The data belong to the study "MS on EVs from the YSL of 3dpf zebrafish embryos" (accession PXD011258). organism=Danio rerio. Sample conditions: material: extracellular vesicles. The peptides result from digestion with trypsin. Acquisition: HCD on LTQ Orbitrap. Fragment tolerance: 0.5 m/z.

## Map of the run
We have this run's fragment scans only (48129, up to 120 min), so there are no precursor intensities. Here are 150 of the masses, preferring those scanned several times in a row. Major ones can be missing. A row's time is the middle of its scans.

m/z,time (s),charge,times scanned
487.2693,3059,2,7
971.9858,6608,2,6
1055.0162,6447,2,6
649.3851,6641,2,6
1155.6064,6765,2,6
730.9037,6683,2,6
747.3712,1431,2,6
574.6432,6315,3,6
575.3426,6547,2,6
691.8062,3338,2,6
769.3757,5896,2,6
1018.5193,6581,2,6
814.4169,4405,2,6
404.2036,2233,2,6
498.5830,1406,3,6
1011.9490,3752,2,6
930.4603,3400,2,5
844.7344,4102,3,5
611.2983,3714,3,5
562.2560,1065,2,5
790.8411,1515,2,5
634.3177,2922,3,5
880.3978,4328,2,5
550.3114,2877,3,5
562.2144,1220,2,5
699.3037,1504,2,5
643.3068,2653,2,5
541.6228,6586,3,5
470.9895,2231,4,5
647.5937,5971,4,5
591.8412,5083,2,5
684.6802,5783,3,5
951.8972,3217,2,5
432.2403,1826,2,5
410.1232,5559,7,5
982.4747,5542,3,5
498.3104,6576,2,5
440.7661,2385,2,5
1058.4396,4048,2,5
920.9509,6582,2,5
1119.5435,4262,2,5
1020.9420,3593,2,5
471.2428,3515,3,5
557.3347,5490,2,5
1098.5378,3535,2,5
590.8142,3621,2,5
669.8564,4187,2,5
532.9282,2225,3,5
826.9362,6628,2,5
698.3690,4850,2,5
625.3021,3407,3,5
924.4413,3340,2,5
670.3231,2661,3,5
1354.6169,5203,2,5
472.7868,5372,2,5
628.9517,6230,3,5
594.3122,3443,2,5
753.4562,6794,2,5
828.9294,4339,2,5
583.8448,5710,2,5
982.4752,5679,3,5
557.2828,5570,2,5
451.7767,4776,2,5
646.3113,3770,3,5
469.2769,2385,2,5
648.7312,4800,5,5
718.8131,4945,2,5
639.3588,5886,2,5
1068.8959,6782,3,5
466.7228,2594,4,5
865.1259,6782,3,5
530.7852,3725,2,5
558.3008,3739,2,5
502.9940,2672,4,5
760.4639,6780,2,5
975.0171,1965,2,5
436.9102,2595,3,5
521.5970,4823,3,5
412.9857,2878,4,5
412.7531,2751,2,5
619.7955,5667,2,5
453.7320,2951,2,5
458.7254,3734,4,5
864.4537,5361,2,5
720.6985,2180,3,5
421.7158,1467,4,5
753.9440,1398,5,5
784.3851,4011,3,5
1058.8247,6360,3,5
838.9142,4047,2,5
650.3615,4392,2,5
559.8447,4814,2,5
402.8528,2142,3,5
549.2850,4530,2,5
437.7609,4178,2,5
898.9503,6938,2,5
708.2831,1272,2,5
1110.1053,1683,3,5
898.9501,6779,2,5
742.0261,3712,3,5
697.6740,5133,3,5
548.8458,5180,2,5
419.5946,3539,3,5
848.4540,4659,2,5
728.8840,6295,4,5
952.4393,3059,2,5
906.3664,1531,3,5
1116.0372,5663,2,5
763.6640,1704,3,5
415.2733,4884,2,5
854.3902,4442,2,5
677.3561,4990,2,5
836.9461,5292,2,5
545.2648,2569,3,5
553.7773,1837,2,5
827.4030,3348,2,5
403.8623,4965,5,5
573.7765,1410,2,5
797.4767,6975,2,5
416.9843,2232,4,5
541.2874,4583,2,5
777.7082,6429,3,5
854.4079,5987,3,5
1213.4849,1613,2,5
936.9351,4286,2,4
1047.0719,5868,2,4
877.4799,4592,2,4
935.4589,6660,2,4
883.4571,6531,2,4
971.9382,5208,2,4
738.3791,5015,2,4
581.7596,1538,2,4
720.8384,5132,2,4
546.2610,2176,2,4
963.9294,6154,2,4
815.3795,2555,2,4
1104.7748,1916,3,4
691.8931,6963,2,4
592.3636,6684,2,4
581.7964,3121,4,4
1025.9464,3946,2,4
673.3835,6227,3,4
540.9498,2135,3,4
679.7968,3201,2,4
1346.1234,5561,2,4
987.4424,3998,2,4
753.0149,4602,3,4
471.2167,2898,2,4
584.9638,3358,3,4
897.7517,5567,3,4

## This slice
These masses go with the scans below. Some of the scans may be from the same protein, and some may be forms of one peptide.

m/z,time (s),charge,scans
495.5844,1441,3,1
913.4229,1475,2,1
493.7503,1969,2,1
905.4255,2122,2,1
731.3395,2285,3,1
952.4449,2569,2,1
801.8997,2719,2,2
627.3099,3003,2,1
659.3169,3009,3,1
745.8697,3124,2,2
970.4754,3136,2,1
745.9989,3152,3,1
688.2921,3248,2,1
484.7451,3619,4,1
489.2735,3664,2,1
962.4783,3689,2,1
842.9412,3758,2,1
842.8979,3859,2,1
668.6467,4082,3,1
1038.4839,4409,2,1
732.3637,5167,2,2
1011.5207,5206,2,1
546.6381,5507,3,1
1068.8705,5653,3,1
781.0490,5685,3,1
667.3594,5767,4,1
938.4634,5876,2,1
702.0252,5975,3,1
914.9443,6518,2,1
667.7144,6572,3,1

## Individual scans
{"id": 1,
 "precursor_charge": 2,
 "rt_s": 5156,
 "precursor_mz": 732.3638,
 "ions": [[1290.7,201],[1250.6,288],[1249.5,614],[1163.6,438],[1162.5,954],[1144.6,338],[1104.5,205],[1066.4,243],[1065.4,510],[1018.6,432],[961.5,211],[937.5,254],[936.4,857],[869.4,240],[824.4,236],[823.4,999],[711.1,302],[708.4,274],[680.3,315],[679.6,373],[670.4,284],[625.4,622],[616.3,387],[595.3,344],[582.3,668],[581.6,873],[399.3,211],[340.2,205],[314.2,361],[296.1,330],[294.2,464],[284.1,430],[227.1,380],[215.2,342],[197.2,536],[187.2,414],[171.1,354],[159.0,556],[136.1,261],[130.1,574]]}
Assignments: 823.4 y7; 1162.5 y10; 581.6 y10++; 936.4 y8; 625.4 y11++; 1249.5 y11; 130.1 y1-NH3; 197.2 b2-H2O; 1065.4 y9; 294.2 y2; 1163.6 y10 isotope; 284.1 b3-H2O; 187.2 a2; 595.3 y5; 215.2 b2; 1250.6 y11 isotope; 708.4 y6; 937.5 y8 isotope; 1066.4 y9 isotope; 869.4 b8; 824.4 y7 isotope; 399.3 b4
Putative peptide: LTSPEIDIDADFK, probability 99%
Protein: Titin isoform X1 (ttn.2, A0AC58GHF7)

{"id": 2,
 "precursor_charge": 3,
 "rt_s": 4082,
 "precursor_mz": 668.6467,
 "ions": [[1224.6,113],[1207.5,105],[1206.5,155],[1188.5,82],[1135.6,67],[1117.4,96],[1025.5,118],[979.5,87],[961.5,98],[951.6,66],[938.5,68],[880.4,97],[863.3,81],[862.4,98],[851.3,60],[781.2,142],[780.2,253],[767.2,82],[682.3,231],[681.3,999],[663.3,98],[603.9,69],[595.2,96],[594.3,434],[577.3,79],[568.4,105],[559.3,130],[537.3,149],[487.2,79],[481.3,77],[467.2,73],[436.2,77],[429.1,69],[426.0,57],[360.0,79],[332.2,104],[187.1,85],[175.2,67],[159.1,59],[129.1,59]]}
Assignments: 681.3 y6; 594.3 y5; 780.2 y7; 682.3 y6 isotope; 1206.5 b11-H2O; 537.3 y4; 781.2 y7 isotope; 1025.5 y10; 1224.6 b11; 568.4 b10-H2O++; 1207.5 b11-H2O isotope; 961.5 b8-H2O; 862.4 b7-H2O; 880.4 b7; 595.2 y5 isotope; 979.5 b8; 187.1 b2; 767.2 b6; 436.2 y3; 603.9 b11-H2O++; 938.5 y9; 175.2 y1; 1135.6 b10-H2O; 951.6 a8; 851.3 y8
Putative peptide: EGEQWHLVSSAVSGTTC[+57.0215]R, probability 99%
Protein: Titin isoform X1 (ttn.2, A0AC58GHF7)

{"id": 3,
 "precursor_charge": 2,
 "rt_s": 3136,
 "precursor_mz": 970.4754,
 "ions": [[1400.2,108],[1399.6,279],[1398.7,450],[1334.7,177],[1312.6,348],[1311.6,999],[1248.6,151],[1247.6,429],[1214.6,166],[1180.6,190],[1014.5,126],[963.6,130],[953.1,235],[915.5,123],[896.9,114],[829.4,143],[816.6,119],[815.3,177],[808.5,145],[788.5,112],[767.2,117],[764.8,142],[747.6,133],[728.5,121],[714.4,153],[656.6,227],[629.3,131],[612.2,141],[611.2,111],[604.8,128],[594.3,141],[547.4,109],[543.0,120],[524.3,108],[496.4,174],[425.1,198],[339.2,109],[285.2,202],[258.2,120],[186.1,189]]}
Assignments: 1311.6 y12; 1398.7 y13; 1312.6 y12 isotope; 1399.6 y13 isotope; 656.6 y12++; 285.2 b3; 425.1 b5-H2O; 186.1 b2; 815.3 y7; 1214.6 y11; 612.2 b7-NH3; 629.3 b7; 728.5 y6; 524.3 b6-H2O
Putative peptide: NAVGTVSPPSQSSGYIM[+15.9949]TK, probability 90%
Protein: Titin isoform X1 (ttn.2, A0AC58GHF7)

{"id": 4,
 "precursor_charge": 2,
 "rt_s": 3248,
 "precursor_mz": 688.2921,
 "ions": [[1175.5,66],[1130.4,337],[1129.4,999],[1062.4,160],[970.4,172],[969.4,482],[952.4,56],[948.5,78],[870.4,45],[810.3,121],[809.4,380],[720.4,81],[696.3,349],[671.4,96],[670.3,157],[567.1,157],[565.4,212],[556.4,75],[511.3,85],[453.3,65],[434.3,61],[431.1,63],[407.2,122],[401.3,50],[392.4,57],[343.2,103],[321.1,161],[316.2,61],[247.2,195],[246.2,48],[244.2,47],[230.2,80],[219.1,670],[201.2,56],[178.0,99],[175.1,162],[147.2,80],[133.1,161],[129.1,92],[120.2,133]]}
Assignments: 1129.4 y8; 219.1 a2; 969.4 y7; 809.4 y6; 696.3 y5; 1130.4 y8 isotope; 565.4 y8++; 247.2 b2; 970.4 y7 isotope; 175.1 y1; 567.1 b4 or y4; 407.2 b3; 810.3 y6 isotope; 556.4 y8-H2O++; 453.3 y3; 952.4 y7-NH3
Putative peptide: FVC[+57.0215]C[+57.0215]IENYDR, probability 99%
Protein: Titin isoform X1 (ttn.2, A0AC58GHF7)

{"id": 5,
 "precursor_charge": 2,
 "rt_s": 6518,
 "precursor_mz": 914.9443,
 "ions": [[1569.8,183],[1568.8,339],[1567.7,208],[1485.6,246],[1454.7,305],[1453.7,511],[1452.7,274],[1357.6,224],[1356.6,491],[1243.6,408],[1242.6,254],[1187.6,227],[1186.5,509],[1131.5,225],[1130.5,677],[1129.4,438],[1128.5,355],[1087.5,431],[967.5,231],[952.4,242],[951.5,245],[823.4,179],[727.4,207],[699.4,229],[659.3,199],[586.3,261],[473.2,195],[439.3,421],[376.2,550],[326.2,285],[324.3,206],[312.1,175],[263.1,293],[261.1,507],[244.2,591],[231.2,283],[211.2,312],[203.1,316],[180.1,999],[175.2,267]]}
Assignments: 1186.5 y9; 1356.6 y11; 1087.5 y8; 203.1 a2; 326.2 b3-H2O; 231.2 b2; 175.2 y1; 1485.6 y12; 967.5 b9-H2O; 1187.6 y9 isotope; 1357.6 y11 isotope; 473.2 b4
Putative peptide: MVLEGLVENTEYEFR, probability 90%
Protein: Titin isoform X1 (ttn.2, A0AC58GHF7)

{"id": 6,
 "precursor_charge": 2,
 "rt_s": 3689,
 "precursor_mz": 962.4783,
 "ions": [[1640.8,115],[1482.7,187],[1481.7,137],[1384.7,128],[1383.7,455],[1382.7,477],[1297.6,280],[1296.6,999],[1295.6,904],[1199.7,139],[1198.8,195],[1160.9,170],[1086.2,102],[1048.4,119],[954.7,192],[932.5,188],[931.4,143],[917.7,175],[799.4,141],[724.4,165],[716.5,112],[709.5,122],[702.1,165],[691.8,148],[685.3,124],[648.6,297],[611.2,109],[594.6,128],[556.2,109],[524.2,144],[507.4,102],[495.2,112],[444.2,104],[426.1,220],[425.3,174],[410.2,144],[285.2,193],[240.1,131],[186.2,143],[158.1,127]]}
Compared with scan 3, this peptide measures about 15.99 Da lighter. Recurring here: scan 3's b2 and b3. Moved by the same mass, divided by the ion's charge: that scan's y7 to 799.4, y11 to 1198.8, y12 to 1295.6, y12++ to 648.6, y13 to 1382.7.
Assignments: 1295.6 y12; 1382.7 y13; 1383.7 y13 isotope; 648.6 y12++; 426.1 b5-NH3; 1198.8 y11; 285.2 b3; 425.3 b5-H2O; 691.8 y13++; 524.2 b6-H2O; 186.2 b2; 799.4 y7; 1199.7 y11 isotope; 1481.7 y14; 158.1 a2; 709.5 b8-NH3
Putative peptide: NAVGTVSPPSQSSGYIMTK, probability 90%
Protein: Titin isoform X1 (ttn.2, A0AC58GHF7)

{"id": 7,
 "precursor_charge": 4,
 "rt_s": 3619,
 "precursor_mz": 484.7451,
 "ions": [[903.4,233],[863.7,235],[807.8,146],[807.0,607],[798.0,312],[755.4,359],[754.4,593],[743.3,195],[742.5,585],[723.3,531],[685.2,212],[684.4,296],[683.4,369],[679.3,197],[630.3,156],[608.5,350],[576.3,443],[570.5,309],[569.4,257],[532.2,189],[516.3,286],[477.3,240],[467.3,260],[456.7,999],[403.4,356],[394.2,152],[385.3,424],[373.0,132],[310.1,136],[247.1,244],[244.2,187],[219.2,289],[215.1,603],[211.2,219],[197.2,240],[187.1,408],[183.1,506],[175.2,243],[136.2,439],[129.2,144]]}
Assignments: 807.0 y14++; 742.5 y13++; 183.1 a2; 576.3 y15+++; 136.2 Y immonium; 403.4 y3; 608.5 y16+++; 570.5 y9++; 516.3 y4; 175.2 y1; 863.7 y15++; 903.4 y7; 211.2 b2; 679.3 y5
Putative peptide: IPLEDGGDHVSHYIVER, probability 99%
Protein: Titin isoform X1 (ttn.2, A0AC58GHF7)

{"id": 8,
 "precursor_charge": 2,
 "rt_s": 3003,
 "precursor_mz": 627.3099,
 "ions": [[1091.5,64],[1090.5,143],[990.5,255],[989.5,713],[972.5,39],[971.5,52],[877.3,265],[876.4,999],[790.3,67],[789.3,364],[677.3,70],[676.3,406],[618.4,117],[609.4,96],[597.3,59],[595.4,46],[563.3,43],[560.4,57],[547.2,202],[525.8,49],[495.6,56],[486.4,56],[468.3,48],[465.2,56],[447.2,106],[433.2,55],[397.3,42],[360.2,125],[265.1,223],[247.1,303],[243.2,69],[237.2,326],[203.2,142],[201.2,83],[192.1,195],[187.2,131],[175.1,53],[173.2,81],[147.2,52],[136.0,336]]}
Assignments: 876.4 y8; 989.5 y9; 676.3 y6; 789.3 y7; 237.2 a2; 247.1 b2-H2O; 877.3 y8 isotope; 990.5 y9 isotope; 265.1 b2; 547.2 y5; 1090.5 y10; 360.2 b3-H2O; 618.4 precursor-H2O++; 447.2 b4-H2O; 677.3 y6 isotope; 790.3 y7 isotope; 1091.5 y10 isotope; 560.4 b5-H2O; 465.2 b4; 433.2 y4; 175.1 y1; 971.5 y9-H2O
Putative peptide: YTLSLENNSGR, probability 99%
Protein: Titin isoform X1 (ttn.2, A0AC58GHF7)

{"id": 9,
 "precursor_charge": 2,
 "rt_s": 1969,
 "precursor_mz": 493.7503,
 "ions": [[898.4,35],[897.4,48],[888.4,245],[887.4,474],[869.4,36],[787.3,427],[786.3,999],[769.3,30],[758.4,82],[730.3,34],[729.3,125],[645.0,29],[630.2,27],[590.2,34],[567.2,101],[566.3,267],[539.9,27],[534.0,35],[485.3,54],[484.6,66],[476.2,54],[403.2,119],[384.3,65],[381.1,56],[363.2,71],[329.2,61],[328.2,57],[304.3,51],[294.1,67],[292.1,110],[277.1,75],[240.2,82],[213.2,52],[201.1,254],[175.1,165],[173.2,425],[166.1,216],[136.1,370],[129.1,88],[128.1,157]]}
Assignments: 786.3 y6; 887.4 y7; 787.3 y6 isotope; 173.2 a2; 136.1 Y immonium; 566.3 y4; 201.1 b2; 888.4 y7 isotope; 175.1 y1; 729.3 y5; 403.2 y3; 567.2 y4 isotope; 240.2 b3-H2O; 304.3 y2; 869.4 y7-H2O; 730.3 y5 isotope; 769.3 y6-NH3
Putative peptide: VTGYYVER, probability 99%
Protein: Titin isoform X1 (ttn.2, A0AC58GHF7)

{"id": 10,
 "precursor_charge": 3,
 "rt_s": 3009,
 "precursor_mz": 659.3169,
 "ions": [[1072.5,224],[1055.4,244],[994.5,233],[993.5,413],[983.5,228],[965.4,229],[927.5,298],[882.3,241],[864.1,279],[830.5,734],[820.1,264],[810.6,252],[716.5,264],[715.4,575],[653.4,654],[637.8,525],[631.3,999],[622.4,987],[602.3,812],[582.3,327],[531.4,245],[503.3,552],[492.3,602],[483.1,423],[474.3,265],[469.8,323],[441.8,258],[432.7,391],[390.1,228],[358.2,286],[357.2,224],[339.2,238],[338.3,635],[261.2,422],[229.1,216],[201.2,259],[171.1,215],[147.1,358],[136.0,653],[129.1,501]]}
Assignments: 631.3 b11++; 622.4 b11-H2O++; 602.3 y5; 830.5 y7; 653.4 precursor-H2O+++; 136.0 Y immonium; 338.3 b3; 492.3 b9++; 715.4 y6; 503.3 y4; 129.1 y1-H2O; 261.2 y2; 993.5 y8; 432.7 b8-H2O++; 147.1 y1; 358.2 y6++; 716.5 y6 isotope; 820.1 y14++; 201.2 b2; 441.8 b8++; 882.3 b8; 994.5 y8 isotope; 965.4 b9-H2O; 983.5 b9; 390.1 y3
Putative peptide: EAHRDDTGTYDLVLENK, probability 99%
Protein: Titin isoform X1 (ttn.2, A0AC58GHF7)

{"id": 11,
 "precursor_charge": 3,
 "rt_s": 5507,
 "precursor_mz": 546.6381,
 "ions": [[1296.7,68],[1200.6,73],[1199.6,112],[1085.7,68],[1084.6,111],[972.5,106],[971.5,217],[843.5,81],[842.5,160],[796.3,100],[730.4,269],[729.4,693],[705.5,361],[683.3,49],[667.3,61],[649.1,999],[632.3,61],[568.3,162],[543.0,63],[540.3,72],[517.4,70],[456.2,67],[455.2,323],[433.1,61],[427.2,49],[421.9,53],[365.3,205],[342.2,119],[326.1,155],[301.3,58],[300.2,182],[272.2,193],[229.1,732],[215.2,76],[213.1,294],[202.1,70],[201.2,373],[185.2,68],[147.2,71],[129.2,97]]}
Assignments: 649.1 y11++; 229.1 b2; 729.4 y6; 201.2 a2; 705.5 y12++; 455.2 b8++; 730.4 y6 isotope; 971.5 y8; 365.3 y6++; 842.5 y7; 342.2 b3; 1199.6 y10; 1084.6 y9; 972.5 y8 isotope; 796.3 b7; 129.2 y1-H2O or y2-H2O++; 843.5 y7 isotope; 1200.6 y10 isotope; 147.2 y1; 517.4 y4; 1085.7 y9 isotope; 1296.7 y11; 543.0 y9++; 433.1 y11+++; 632.3 y5; 667.3 b6; 421.9 y7++
Putative peptide: VEIPDIELPDELKK, probability 99%
Protein: Titin isoform X1 (ttn.2, A0AC58GHF7)

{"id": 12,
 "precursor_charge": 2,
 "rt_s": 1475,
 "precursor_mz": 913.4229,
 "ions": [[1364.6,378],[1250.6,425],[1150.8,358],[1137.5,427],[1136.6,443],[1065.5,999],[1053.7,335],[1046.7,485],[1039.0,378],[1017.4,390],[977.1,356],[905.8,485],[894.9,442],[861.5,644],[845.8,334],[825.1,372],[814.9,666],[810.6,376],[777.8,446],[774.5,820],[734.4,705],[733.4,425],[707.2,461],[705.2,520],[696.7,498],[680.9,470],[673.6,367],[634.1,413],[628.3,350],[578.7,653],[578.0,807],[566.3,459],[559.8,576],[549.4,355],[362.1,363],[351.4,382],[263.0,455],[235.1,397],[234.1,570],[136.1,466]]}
Assignments: 1065.5 y10; 774.5 y7; 861.5 y8; 234.1 y2; 136.1 Y immonium; 1136.6 y11; 1250.6 y12; 733.4 a7; 1364.6 y13; 362.1 y3
Putative peptide: VYAQNNAGM[+15.9949]SPVSEQSK, probability 99%
Protein: Titin isoform X1 (ttn.2, A0AC58GHF7)

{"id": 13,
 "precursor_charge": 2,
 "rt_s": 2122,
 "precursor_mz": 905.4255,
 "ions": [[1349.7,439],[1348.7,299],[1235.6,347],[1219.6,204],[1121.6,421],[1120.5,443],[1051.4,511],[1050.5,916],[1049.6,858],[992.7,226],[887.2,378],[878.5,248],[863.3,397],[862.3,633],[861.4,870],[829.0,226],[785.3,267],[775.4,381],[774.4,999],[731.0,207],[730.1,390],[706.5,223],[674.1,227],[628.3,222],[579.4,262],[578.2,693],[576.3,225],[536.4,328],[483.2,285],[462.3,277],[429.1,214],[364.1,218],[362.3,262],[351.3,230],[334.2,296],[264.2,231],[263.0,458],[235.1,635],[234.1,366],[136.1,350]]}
Compared with scan 12, this peptide measures about 15.99 Da lighter. Recurring here: scan 12's y2, y3, y7 and y8. Moved by the same mass: that scan's y10 to 1049.6, y11 to 1120.5, y13 to 1348.7.
Assignments: 774.4 y7; 861.4 y8; 1049.6 y10; 578.2 y5; 235.1 a2; 263.0 b2; 1120.5 y11; 775.4 y7 isotope; 234.1 y2; 136.1 Y immonium; 1348.7 y13; 334.2 b3; 462.3 b4; 362.3 y3; 992.7 y9; 576.3 b5
Putative peptide: VYAQNNAGMSPVSEQSK, probability 99%
Protein: Titin isoform X1 (ttn.2, A0AC58GHF7)

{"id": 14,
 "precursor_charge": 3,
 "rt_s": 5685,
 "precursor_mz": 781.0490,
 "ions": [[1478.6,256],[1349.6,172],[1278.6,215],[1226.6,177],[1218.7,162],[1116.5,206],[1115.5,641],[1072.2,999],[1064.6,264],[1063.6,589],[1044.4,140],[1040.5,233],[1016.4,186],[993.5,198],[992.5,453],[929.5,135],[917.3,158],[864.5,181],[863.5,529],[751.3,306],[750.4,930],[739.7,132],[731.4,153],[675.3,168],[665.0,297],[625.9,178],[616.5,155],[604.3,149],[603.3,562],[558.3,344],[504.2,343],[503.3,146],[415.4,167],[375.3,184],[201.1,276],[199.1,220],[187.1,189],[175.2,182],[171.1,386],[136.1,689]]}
Assignments: 1072.2 y18++; 750.4 y6; 136.1 Y immonium; 1115.5 b10; 1063.6 y9; 603.3 y5; 863.5 y7; 992.5 y8; 171.1 a2; 558.3 b10++; 504.2 y4; 751.3 y6 isotope; 1064.6 y9 isotope; 1478.6 b13; 199.1 b2; 1278.6 b11; 1116.5 b10 isotope; 993.5 y8 isotope; 1016.4 a9; 375.3 y3; 175.2 y1; 864.5 y7 isotope; 1226.6 y10; 1349.6 b12; 675.3 b12++; 604.3 y5 isotope; 1044.4 b9; 739.7 b13++
Putative peptide: VVSEDREDNAYAELFVETVR, probability 99%
Protein: Titin isoform X1 (ttn.2, A0AC58GHF7)

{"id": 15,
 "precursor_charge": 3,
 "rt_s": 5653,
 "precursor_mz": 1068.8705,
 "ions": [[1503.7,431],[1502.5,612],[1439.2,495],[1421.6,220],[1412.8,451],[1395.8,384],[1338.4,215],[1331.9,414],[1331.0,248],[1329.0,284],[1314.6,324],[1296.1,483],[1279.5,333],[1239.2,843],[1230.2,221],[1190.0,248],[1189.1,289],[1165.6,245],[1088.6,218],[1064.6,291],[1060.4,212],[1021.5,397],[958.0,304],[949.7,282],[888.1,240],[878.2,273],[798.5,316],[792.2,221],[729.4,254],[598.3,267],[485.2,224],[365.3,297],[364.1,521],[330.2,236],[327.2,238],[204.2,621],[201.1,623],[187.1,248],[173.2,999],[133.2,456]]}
Assignments: 173.2 a2; 201.1 b2; 204.2 y2; 1502.5 y28++; 364.1 y3; 133.2 y1; 1314.6 y12; 798.5 y15++; 1189.1 y22++; 598.3 b6-H2O; 729.4 b7; 1331.0 y25++; 187.1 y2-NH3; 1165.6 b11; 330.2 b3; 1421.6 b27++
Putative peptide: SIESQAIVAEHPFISPSPPTRPDVVSVC[+57.0215]AN, probability 90%
Protein: Titin isoform X1 (ttn.2, A0AC58GHF7)

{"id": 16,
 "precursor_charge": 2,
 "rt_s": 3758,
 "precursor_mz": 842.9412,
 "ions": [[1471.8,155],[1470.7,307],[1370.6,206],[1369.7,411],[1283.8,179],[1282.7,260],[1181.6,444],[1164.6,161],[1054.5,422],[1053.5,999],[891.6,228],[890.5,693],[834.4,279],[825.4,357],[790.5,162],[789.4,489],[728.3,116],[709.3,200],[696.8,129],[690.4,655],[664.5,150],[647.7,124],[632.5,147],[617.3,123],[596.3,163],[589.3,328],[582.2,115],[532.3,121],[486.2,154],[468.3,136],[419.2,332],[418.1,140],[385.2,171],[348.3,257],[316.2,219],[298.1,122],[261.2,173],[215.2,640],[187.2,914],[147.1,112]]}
Assignments: 1053.5 y10; 187.2 a2; 890.5 y9; 690.4 y7; 215.2 b2; 789.4 y8; 1181.6 y11; 1054.5 y10 isotope; 1369.7 y13; 419.2 y4; 589.3 y6; 1470.7 y14; 1282.7 y12; 348.3 y3; 891.6 y9 isotope; 316.2 b3; 1370.6 y13 isotope; 1283.8 y12 isotope; 261.2 y2; 385.2 b4-H2O; 790.5 y8 isotope; 1164.6 y11-NH3; 1471.8 y14 isotope; 486.2 b5-H2O; 632.5 b6; 298.1 b3-H2O; 532.3 y5; 147.1 y1
Putative peptide: TLTSTQYTVTGLASNK, probability 99%
Protein: Titin isoform X1 (ttn.2, A0AC58GHF7)

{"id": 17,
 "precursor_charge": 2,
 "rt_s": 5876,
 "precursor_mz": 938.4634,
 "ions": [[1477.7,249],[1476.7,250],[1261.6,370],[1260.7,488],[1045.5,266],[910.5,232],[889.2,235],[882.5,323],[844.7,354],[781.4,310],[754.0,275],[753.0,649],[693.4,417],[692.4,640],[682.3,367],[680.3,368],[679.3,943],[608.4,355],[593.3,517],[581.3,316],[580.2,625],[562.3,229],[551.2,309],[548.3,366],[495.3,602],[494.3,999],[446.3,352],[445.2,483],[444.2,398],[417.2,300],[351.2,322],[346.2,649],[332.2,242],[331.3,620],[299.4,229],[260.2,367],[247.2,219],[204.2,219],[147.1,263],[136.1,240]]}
Assignments: 1260.7 y11; 1261.6 y11 isotope; 682.3 y6; 882.5 y8; 351.2 y3; 781.4 y7; 551.2 y5; 1045.5 y9; 147.1 y1; 1476.7 y13; 1477.7 y13 isotope; 136.1 Y immonium; 889.2 y16++; 204.2 y2
Putative peptide: VAQTSESQYTVMSLFGK, probability 99%
Protein: Titin isoform X1 (ttn.2, A0AC58GHF7)

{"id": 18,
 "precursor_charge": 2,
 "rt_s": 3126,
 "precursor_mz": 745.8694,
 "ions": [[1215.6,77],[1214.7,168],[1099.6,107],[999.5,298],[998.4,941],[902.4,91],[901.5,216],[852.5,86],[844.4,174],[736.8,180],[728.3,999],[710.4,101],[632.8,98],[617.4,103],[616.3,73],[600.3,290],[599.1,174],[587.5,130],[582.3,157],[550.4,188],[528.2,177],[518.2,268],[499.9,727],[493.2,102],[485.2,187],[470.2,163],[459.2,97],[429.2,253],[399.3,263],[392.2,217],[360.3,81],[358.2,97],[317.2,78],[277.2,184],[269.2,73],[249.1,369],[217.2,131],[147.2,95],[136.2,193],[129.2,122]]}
Assignments: 998.4 y10; 499.9 y10++; 249.1 a2; 999.5 y10 isotope; 392.2 b3; 901.5 y9; 136.2 Y immonium; 550.4 y11++; 277.2 b2; 736.8 precursor-H2O++; 844.4 y8; 1214.7 y12; 587.5 y6; 129.2 y1-H2O; 1099.6 y11; 493.2 b4; 459.2 y4; 147.2 y1; 902.4 y9 isotope; 360.3 y3; 1215.6 y12 isotope
Putative peptide: IYDTPGPC[+57.0215]GAVNVK, probability 99%
Protein: Titin isoform X1 (ttn.2, A0AC58GHF7)

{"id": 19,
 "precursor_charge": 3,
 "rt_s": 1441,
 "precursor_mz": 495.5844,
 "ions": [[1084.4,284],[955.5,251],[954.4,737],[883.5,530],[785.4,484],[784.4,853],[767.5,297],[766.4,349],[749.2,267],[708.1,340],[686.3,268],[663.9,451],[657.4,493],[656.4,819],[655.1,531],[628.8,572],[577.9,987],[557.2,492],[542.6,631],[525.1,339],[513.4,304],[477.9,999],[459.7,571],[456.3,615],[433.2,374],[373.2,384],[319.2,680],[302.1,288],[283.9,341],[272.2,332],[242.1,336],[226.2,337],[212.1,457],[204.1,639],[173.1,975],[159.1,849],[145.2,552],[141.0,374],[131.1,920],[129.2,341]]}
Assignments: 477.9 y9++; 577.9 y11++; 131.1 a2; 784.4 y7; 159.1 b2; 656.4 y6; 954.4 y9; 319.2 y3; 204.1 y2; 542.6 y10++; 456.3 y4; 628.8 y12++; 883.5 y8; 557.2 y5; 785.4 y7 isotope; 212.1 b3-H2O; 663.9 y13++; 302.1 y3-NH3 or b7++; 955.5 y9 isotope
Putative peptide: ASATAEAVQVTHN[+0.9840]GK, probability 99%
Protein: Fibroblast activation protein, alpha (fap, B0R1C4)

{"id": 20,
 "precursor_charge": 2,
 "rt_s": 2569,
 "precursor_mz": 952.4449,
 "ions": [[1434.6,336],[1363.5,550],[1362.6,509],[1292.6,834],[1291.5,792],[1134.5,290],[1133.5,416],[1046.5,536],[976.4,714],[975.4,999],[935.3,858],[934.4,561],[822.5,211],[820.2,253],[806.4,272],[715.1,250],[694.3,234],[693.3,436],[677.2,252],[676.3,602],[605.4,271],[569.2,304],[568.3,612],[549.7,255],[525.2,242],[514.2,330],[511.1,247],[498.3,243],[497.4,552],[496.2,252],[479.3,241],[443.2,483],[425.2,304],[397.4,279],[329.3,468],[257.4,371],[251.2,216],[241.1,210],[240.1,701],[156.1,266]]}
Assignments: 975.4 y9; 1291.5 y13; 976.4 y9 isotope; 240.1 b3-H2O; 676.3 y6; 1046.5 y10; 1362.6 y14; 443.2 a5; 1133.5 y11; 1134.5 y11 isotope; 605.4 y5; 156.1 y1; 677.2 y6 isotope; 525.2 b6-NH3
Putative peptide: VSAVNAAGTSAPSDASQYAH, probability 90%
Protein: Titin isoform X1 (ttn.2, A0AC58GHF7)

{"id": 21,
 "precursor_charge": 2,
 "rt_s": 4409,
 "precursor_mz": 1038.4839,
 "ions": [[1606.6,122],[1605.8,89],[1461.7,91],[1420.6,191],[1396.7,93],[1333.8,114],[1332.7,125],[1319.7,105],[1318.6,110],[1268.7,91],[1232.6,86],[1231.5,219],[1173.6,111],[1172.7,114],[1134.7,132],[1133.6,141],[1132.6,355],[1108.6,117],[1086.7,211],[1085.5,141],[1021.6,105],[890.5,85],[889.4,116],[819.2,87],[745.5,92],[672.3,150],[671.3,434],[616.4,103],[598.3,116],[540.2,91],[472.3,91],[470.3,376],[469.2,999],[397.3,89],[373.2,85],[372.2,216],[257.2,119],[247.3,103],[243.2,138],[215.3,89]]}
Assignments: 469.2 y4; 470.3 y4 isotope; 1132.6 y9; 1231.5 y10; 372.2 b3 or y3; 1133.6 y9 isotope; 243.2 b2; 257.2 y2-H2O; 598.3 y5; 1318.6 y11; 1319.7 y11 isotope; 616.4 y10++; 1605.8 y14; 215.3 a2; 1232.6 y10 isotope
Putative peptide: IEEVDATSVTC[+57.0215]SWEPPQK, probability 99%
Protein: Titin isoform X1 (ttn.2, A0AC58GHF7)

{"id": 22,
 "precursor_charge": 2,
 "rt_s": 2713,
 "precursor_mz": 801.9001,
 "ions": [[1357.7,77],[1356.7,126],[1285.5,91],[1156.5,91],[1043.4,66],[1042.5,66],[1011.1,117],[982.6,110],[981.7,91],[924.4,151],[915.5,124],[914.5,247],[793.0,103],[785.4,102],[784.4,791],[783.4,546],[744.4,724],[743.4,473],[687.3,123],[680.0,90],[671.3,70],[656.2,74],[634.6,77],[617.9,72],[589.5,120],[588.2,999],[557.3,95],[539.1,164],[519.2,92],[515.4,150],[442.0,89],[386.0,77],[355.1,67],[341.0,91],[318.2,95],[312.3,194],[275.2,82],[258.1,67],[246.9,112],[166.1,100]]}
Assignments: 744.4 y8; 743.4 y16-H2O++; 914.5 y10; 1356.7 y15; 915.5 y10 isotope; 687.3 y7; 246.9 b2; 793.0 precursor-H2O++; 318.2 b3; 519.2 y5; 1156.5 y13; 1285.5 y14; 634.6 y14-H2O++; 1357.7 y15 isotope; 671.3 b7-H2O; 1042.5 y12
Putative peptide: VM[+15.9949]AENGAGIGPASGISR, probability 99%
Protein: Titin isoform X1 (ttn.2, A0AC58GHF7)

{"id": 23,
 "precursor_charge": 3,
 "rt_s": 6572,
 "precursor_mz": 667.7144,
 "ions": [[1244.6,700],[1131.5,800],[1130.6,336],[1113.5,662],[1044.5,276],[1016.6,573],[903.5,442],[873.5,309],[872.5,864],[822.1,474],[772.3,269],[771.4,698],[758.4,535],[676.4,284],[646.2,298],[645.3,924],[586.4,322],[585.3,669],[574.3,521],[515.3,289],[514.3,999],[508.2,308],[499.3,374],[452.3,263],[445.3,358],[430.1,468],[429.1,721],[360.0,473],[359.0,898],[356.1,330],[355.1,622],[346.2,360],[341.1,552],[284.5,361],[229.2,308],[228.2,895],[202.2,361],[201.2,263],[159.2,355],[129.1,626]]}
Assignments: 514.3 y5; 228.2 b2; 872.5 y8; 771.4 y7; 585.3 y6; 129.1 y1-H2O; 1016.6 b9; 341.1 b3; 758.4 b7-NH3; 903.5 b8; 159.2 W immonium; 586.4 y6 isotope; 873.5 y8 isotope; 515.3 y5 isotope; 772.3 y7 isotope; 452.3 b8++
Putative peptide: VQIPHVTQLLTWAPVGNK, probability 99%
Protein: Fibroblast activation protein, alpha (fap, B0R1C4)

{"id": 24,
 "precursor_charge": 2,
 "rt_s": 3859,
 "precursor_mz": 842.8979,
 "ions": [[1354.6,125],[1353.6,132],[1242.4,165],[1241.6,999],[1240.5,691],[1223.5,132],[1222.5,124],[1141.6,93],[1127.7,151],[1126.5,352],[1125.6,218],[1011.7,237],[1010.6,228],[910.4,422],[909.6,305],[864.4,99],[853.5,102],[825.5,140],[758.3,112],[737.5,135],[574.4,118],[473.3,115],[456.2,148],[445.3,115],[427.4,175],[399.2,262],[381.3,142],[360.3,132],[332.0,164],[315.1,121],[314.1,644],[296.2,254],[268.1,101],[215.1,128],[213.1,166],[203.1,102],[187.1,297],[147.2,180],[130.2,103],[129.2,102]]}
Assignments: 1240.5 y11; 314.1 b3-H2O; 909.6 y8; 1010.6 y9; 1125.6 y10; 147.2 y1; 213.1 b2-H2O; 737.5 y6; 1223.5 y11-NH3; 360.3 y3; 1353.6 y12; 1354.6 y12 isotope; 1222.5 y11-H2O; 574.4 y5; 445.3 b4; 473.3 y4; 758.3 b7-H2O; 130.2 y1-NH3; 203.1 a2; 129.2 y1-H2O
Putative peptide: ETTIDDTGDYTLNVK, probability 99%
Protein: Titin isoform X1 (ttn.2, A0AC58GHF7)

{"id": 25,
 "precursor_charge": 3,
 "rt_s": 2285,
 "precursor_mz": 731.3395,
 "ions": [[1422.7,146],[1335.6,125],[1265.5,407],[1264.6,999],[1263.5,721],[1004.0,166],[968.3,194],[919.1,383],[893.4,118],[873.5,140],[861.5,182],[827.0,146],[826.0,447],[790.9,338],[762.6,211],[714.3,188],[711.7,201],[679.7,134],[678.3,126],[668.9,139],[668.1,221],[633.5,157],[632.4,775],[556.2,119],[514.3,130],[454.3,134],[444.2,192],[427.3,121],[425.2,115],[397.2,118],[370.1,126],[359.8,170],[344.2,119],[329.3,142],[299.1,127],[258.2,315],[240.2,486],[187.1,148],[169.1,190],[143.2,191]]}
Relative to scan 20, this peptide measures about 288.12 Da heavier. Moved by the same mass: that scan's y1 to 444.2 (y3 here), y5 to 893.4 (y7 here), y9 to 1263.5 (y11 here).
Assignments: 632.4 y11++; 1263.5 y11; 240.2 b3-H2O; 826.0 y16++; 258.2 b3; 668.1 y12++; 711.7 y13++; 968.3 y19++; 444.2 y3; 169.1 b2-H2O; 861.5 y17++; 187.1 b2; 454.3 b5-NH3; 678.3 y5; 427.3 y3-NH3; 893.4 y7
Putative peptide: VSAVNAAGTSAPSDASQYAHC[+57.0215]K, probability 90%
Protein: Titin isoform X1 (ttn.2, A0AC58GHF7)

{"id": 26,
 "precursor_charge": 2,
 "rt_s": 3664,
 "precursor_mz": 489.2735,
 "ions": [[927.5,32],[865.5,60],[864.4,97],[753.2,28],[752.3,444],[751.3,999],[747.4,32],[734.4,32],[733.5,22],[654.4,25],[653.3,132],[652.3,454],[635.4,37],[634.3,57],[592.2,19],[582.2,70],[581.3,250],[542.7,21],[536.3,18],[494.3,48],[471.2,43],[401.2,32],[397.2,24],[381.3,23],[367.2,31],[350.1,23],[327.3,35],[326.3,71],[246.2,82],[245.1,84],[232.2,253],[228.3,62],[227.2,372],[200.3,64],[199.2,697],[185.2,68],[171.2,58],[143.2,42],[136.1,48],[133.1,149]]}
Assignments: 751.3 y7; 199.2 a2; 652.3 y6; 752.3 y7 isotope; 227.2 b2; 232.2 y2; 581.3 y5; 653.3 y6 isotope; 864.4 y8; 326.3 b3; 582.2 y5 isotope; 865.5 y8 isotope; 634.3 y6-H2O; 494.3 y4; 734.4 y7-NH3; 397.2 b4; 733.5 y7-H2O
Putative peptide: IIVASFDGR, probability 99%
Protein: Fibroblast activation protein, alpha (fap, B0R1C4)

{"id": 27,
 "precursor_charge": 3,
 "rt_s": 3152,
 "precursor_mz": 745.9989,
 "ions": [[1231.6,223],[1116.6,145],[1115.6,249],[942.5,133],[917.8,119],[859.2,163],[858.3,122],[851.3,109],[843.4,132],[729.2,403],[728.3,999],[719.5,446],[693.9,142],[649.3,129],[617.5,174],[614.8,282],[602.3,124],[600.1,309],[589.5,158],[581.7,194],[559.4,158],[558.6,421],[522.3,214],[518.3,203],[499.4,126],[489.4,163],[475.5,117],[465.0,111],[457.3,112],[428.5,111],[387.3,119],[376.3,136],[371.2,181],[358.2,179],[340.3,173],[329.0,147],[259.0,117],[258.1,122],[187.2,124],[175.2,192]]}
Assignments: 558.6 y9++; 1115.6 y9; 175.2 y1; 371.2 y3; 1116.6 y9 isotope; 693.9 y12++; 499.4 y4; 187.2 b2; 602.3 a6; 858.3 y7; 258.1 b3; 387.3 b4
Putative peptide: VSAENEYGVGDPC[+57.0215]ETEQPVR, probability 99%
Protein: Titin isoform X1 (ttn.2, A0AC58GHF7)

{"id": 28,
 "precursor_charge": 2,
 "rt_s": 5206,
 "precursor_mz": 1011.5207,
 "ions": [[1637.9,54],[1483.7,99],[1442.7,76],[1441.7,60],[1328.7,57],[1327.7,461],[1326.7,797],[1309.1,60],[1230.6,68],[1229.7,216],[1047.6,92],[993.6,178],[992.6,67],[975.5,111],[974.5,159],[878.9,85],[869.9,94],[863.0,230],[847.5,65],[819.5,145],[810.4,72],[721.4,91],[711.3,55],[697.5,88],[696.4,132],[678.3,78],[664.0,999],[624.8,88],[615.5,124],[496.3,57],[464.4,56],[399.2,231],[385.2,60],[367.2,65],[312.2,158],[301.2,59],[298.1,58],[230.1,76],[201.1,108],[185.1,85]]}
Assignments: 664.0 y12++; 1326.7 y12; 1327.7 y12 isotope; 863.0 y16++; 1229.7 y11; 974.5 y8; 819.5 y15++; 696.4 b7; 615.5 y11++; 975.5 y8 isotope; 721.4 y13++; 185.1 b2; 678.3 b7-H2O; 810.4 y15-H2O++; 1230.6 y11 isotope; 367.2 b4-H2O; 385.2 b4; 1441.7 y13; 298.1 b3; 464.4 b5-H2O; 1637.9 y15
Putative peptide: LAISPVDPPGTPNC[+57.0215]IDVTR, probability 90%
Protein: Titin isoform X1 (ttn.2, A0AC58GHF7)

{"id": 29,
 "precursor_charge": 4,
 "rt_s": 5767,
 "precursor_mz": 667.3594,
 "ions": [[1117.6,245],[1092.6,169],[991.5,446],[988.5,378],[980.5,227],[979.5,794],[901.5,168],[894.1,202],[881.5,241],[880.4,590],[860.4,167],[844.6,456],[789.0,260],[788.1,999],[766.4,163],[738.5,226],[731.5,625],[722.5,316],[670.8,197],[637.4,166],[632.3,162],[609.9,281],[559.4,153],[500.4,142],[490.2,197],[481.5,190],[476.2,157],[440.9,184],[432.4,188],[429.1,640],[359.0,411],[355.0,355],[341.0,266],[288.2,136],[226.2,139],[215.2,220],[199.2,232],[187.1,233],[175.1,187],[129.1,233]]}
Assignments: 788.1 y13++; 979.5 b9; 731.5 y12++; 880.4 b8; 844.6 y14++; 988.5 y8; 722.5 y12-H2O++; 609.9 y10++; 1117.6 y9; 881.5 b8 isotope; 980.5 b9 isotope; 738.5 y6; 894.1 y15++; 490.2 b9++; 175.1 y1; 440.9 b8++; 1092.6 b10; 901.5 y7; 637.4 y5; 766.4 b7; 559.4 y9++; 500.4 y4; 226.2 b2; 288.2 y2
Putative peptide: KPLNPSENVIIENTESYTHLVIR, probability 99%
Protein: Titin isoform X1 (ttn.2, A0AC58GHF7)

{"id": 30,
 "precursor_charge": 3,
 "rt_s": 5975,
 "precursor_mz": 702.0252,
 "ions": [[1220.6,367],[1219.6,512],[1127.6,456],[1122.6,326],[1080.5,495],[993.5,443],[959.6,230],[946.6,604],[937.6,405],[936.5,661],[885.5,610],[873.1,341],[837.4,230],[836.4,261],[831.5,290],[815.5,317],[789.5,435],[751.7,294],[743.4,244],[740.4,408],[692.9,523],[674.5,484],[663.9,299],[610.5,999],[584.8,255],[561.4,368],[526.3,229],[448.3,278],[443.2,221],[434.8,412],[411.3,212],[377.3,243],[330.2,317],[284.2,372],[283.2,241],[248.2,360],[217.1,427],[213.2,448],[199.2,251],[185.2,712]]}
Assignments: 610.5 y11++; 185.2 a2; 936.5 y8; 885.5 b8; 946.6 y17++; 1219.6 y11; 674.5 y6; 213.2 b2; 789.5 y7; 937.6 y8 isotope; 561.4 y5; 1220.6 y11 isotope; 248.2 y2; 873.1 y16++; 1122.6 y10; 815.5 y15++; 663.9 y18+++; 751.7 y14++; 448.3 y4; 584.8 b11++; 443.2 b8++
Putative peptide: DPFDKPGQPGEFDIISITK, probability 99%
Protein: Titin isoform X1 (ttn.2, A0AC58GHF7)

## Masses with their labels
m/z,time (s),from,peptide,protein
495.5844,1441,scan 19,ASATAEAVQVTHN[+0.9840]GK,fap
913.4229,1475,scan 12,VYAQNNAGM[+15.9949]SPVSEQSK,ttn.2
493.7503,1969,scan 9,VTGYYVER,ttn.2
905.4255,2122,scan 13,VYAQNNAGMSPVSEQSK,ttn.2
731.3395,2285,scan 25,VSAVNAAGTSAPSDASQYAHC[+57.0215]K,ttn.2
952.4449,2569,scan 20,VSAVNAAGTSAPSDASQYAH,ttn.2
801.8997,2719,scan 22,VM[+15.9949]AENGAGIGPASGISR,ttn.2
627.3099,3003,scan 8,YTLSLENNSGR,ttn.2
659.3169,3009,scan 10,EAHRDDTGTYDLVLENK,ttn.2
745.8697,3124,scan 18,IYDTPGPC[+57.0215]GAVNVK,ttn.2
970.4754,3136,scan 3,NAVGTVSPPSQSSGYIM[+15.9949]TK,ttn.2
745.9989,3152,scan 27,VSAENEYGVGDPC[+57.0215]ETEQPVR,ttn.2
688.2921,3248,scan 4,FVC[+57.0215]C[+57.0215]IENYDR,ttn.2
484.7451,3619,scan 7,IPLEDGGDHVSHYIVER,ttn.2
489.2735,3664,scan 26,IIVASFDGR,fap
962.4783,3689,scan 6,NAVGTVSPPSQSSGYIMTK,ttn.2
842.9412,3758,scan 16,TLTSTQYTVTGLASNK,ttn.2
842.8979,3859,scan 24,ETTIDDTGDYTLNVK,ttn.2
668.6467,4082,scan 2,EGEQWHLVSSAVSGTTC[+57.0215]R,ttn.2
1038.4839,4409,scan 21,IEEVDATSVTC[+57.0215]SWEPPQK,ttn.2
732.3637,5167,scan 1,LTSPEIDIDADFK,ttn.2
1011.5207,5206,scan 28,LAISPVDPPGTPNC[+57.0215]IDVTR,ttn.2
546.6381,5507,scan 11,VEIPDIELPDELKK,ttn.2
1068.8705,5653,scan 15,SIESQAIVAEHPFISPSPPTRPDVVSVC[+57.0215]AN,ttn.2
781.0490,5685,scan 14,VVSEDREDNAYAELFVETVR,ttn.2
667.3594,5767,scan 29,KPLNPSENVIIENTESYTHLVIR,ttn.2
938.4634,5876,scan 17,VAQTSESQYTVMSLFGK,ttn.2
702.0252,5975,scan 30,DPFDKPGQPGEFDIISITK,ttn.2
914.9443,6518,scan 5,MVLEGLVENTEYEFR,ttn.2
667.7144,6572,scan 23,VQIPHVTQLLTWAPVGNK,fap

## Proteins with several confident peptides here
- Scans 1, 2, 3, 4, 5, 6, 7, 8, 9, 10, 11, 12, 13, 14, 15, 16, 17, 18, 20, 21, 22, 24, 25, 27, 28, 29 and 30: 25 peptides of Titin isoform X1 (ttn.2, A0AC58GHF7). These scans cover residues 26137-26156, 26529-26545, 26548-26566, 26630-26648, 26922-26938, 27047-27059, 27121-27131, 27298-27312, 27521-27550, 27859-27875, 28011-28032, 28091-28106, 28136-28149, 28229-28242, 28496-28510, 28537-28554, 28892-28908, 29057-29064, 29122-29140, 29363-29385, 29463-29480, 29866-29882, 30282-30291 and 30338-30357 of its 31820 residues.
- Scans 19, 23 and 26: 3 peptides of Fibroblast activation protein, alpha (fap, B0R1C4). These scans cover residues 141-158, 171-185 and 559-567 of its 750 residues.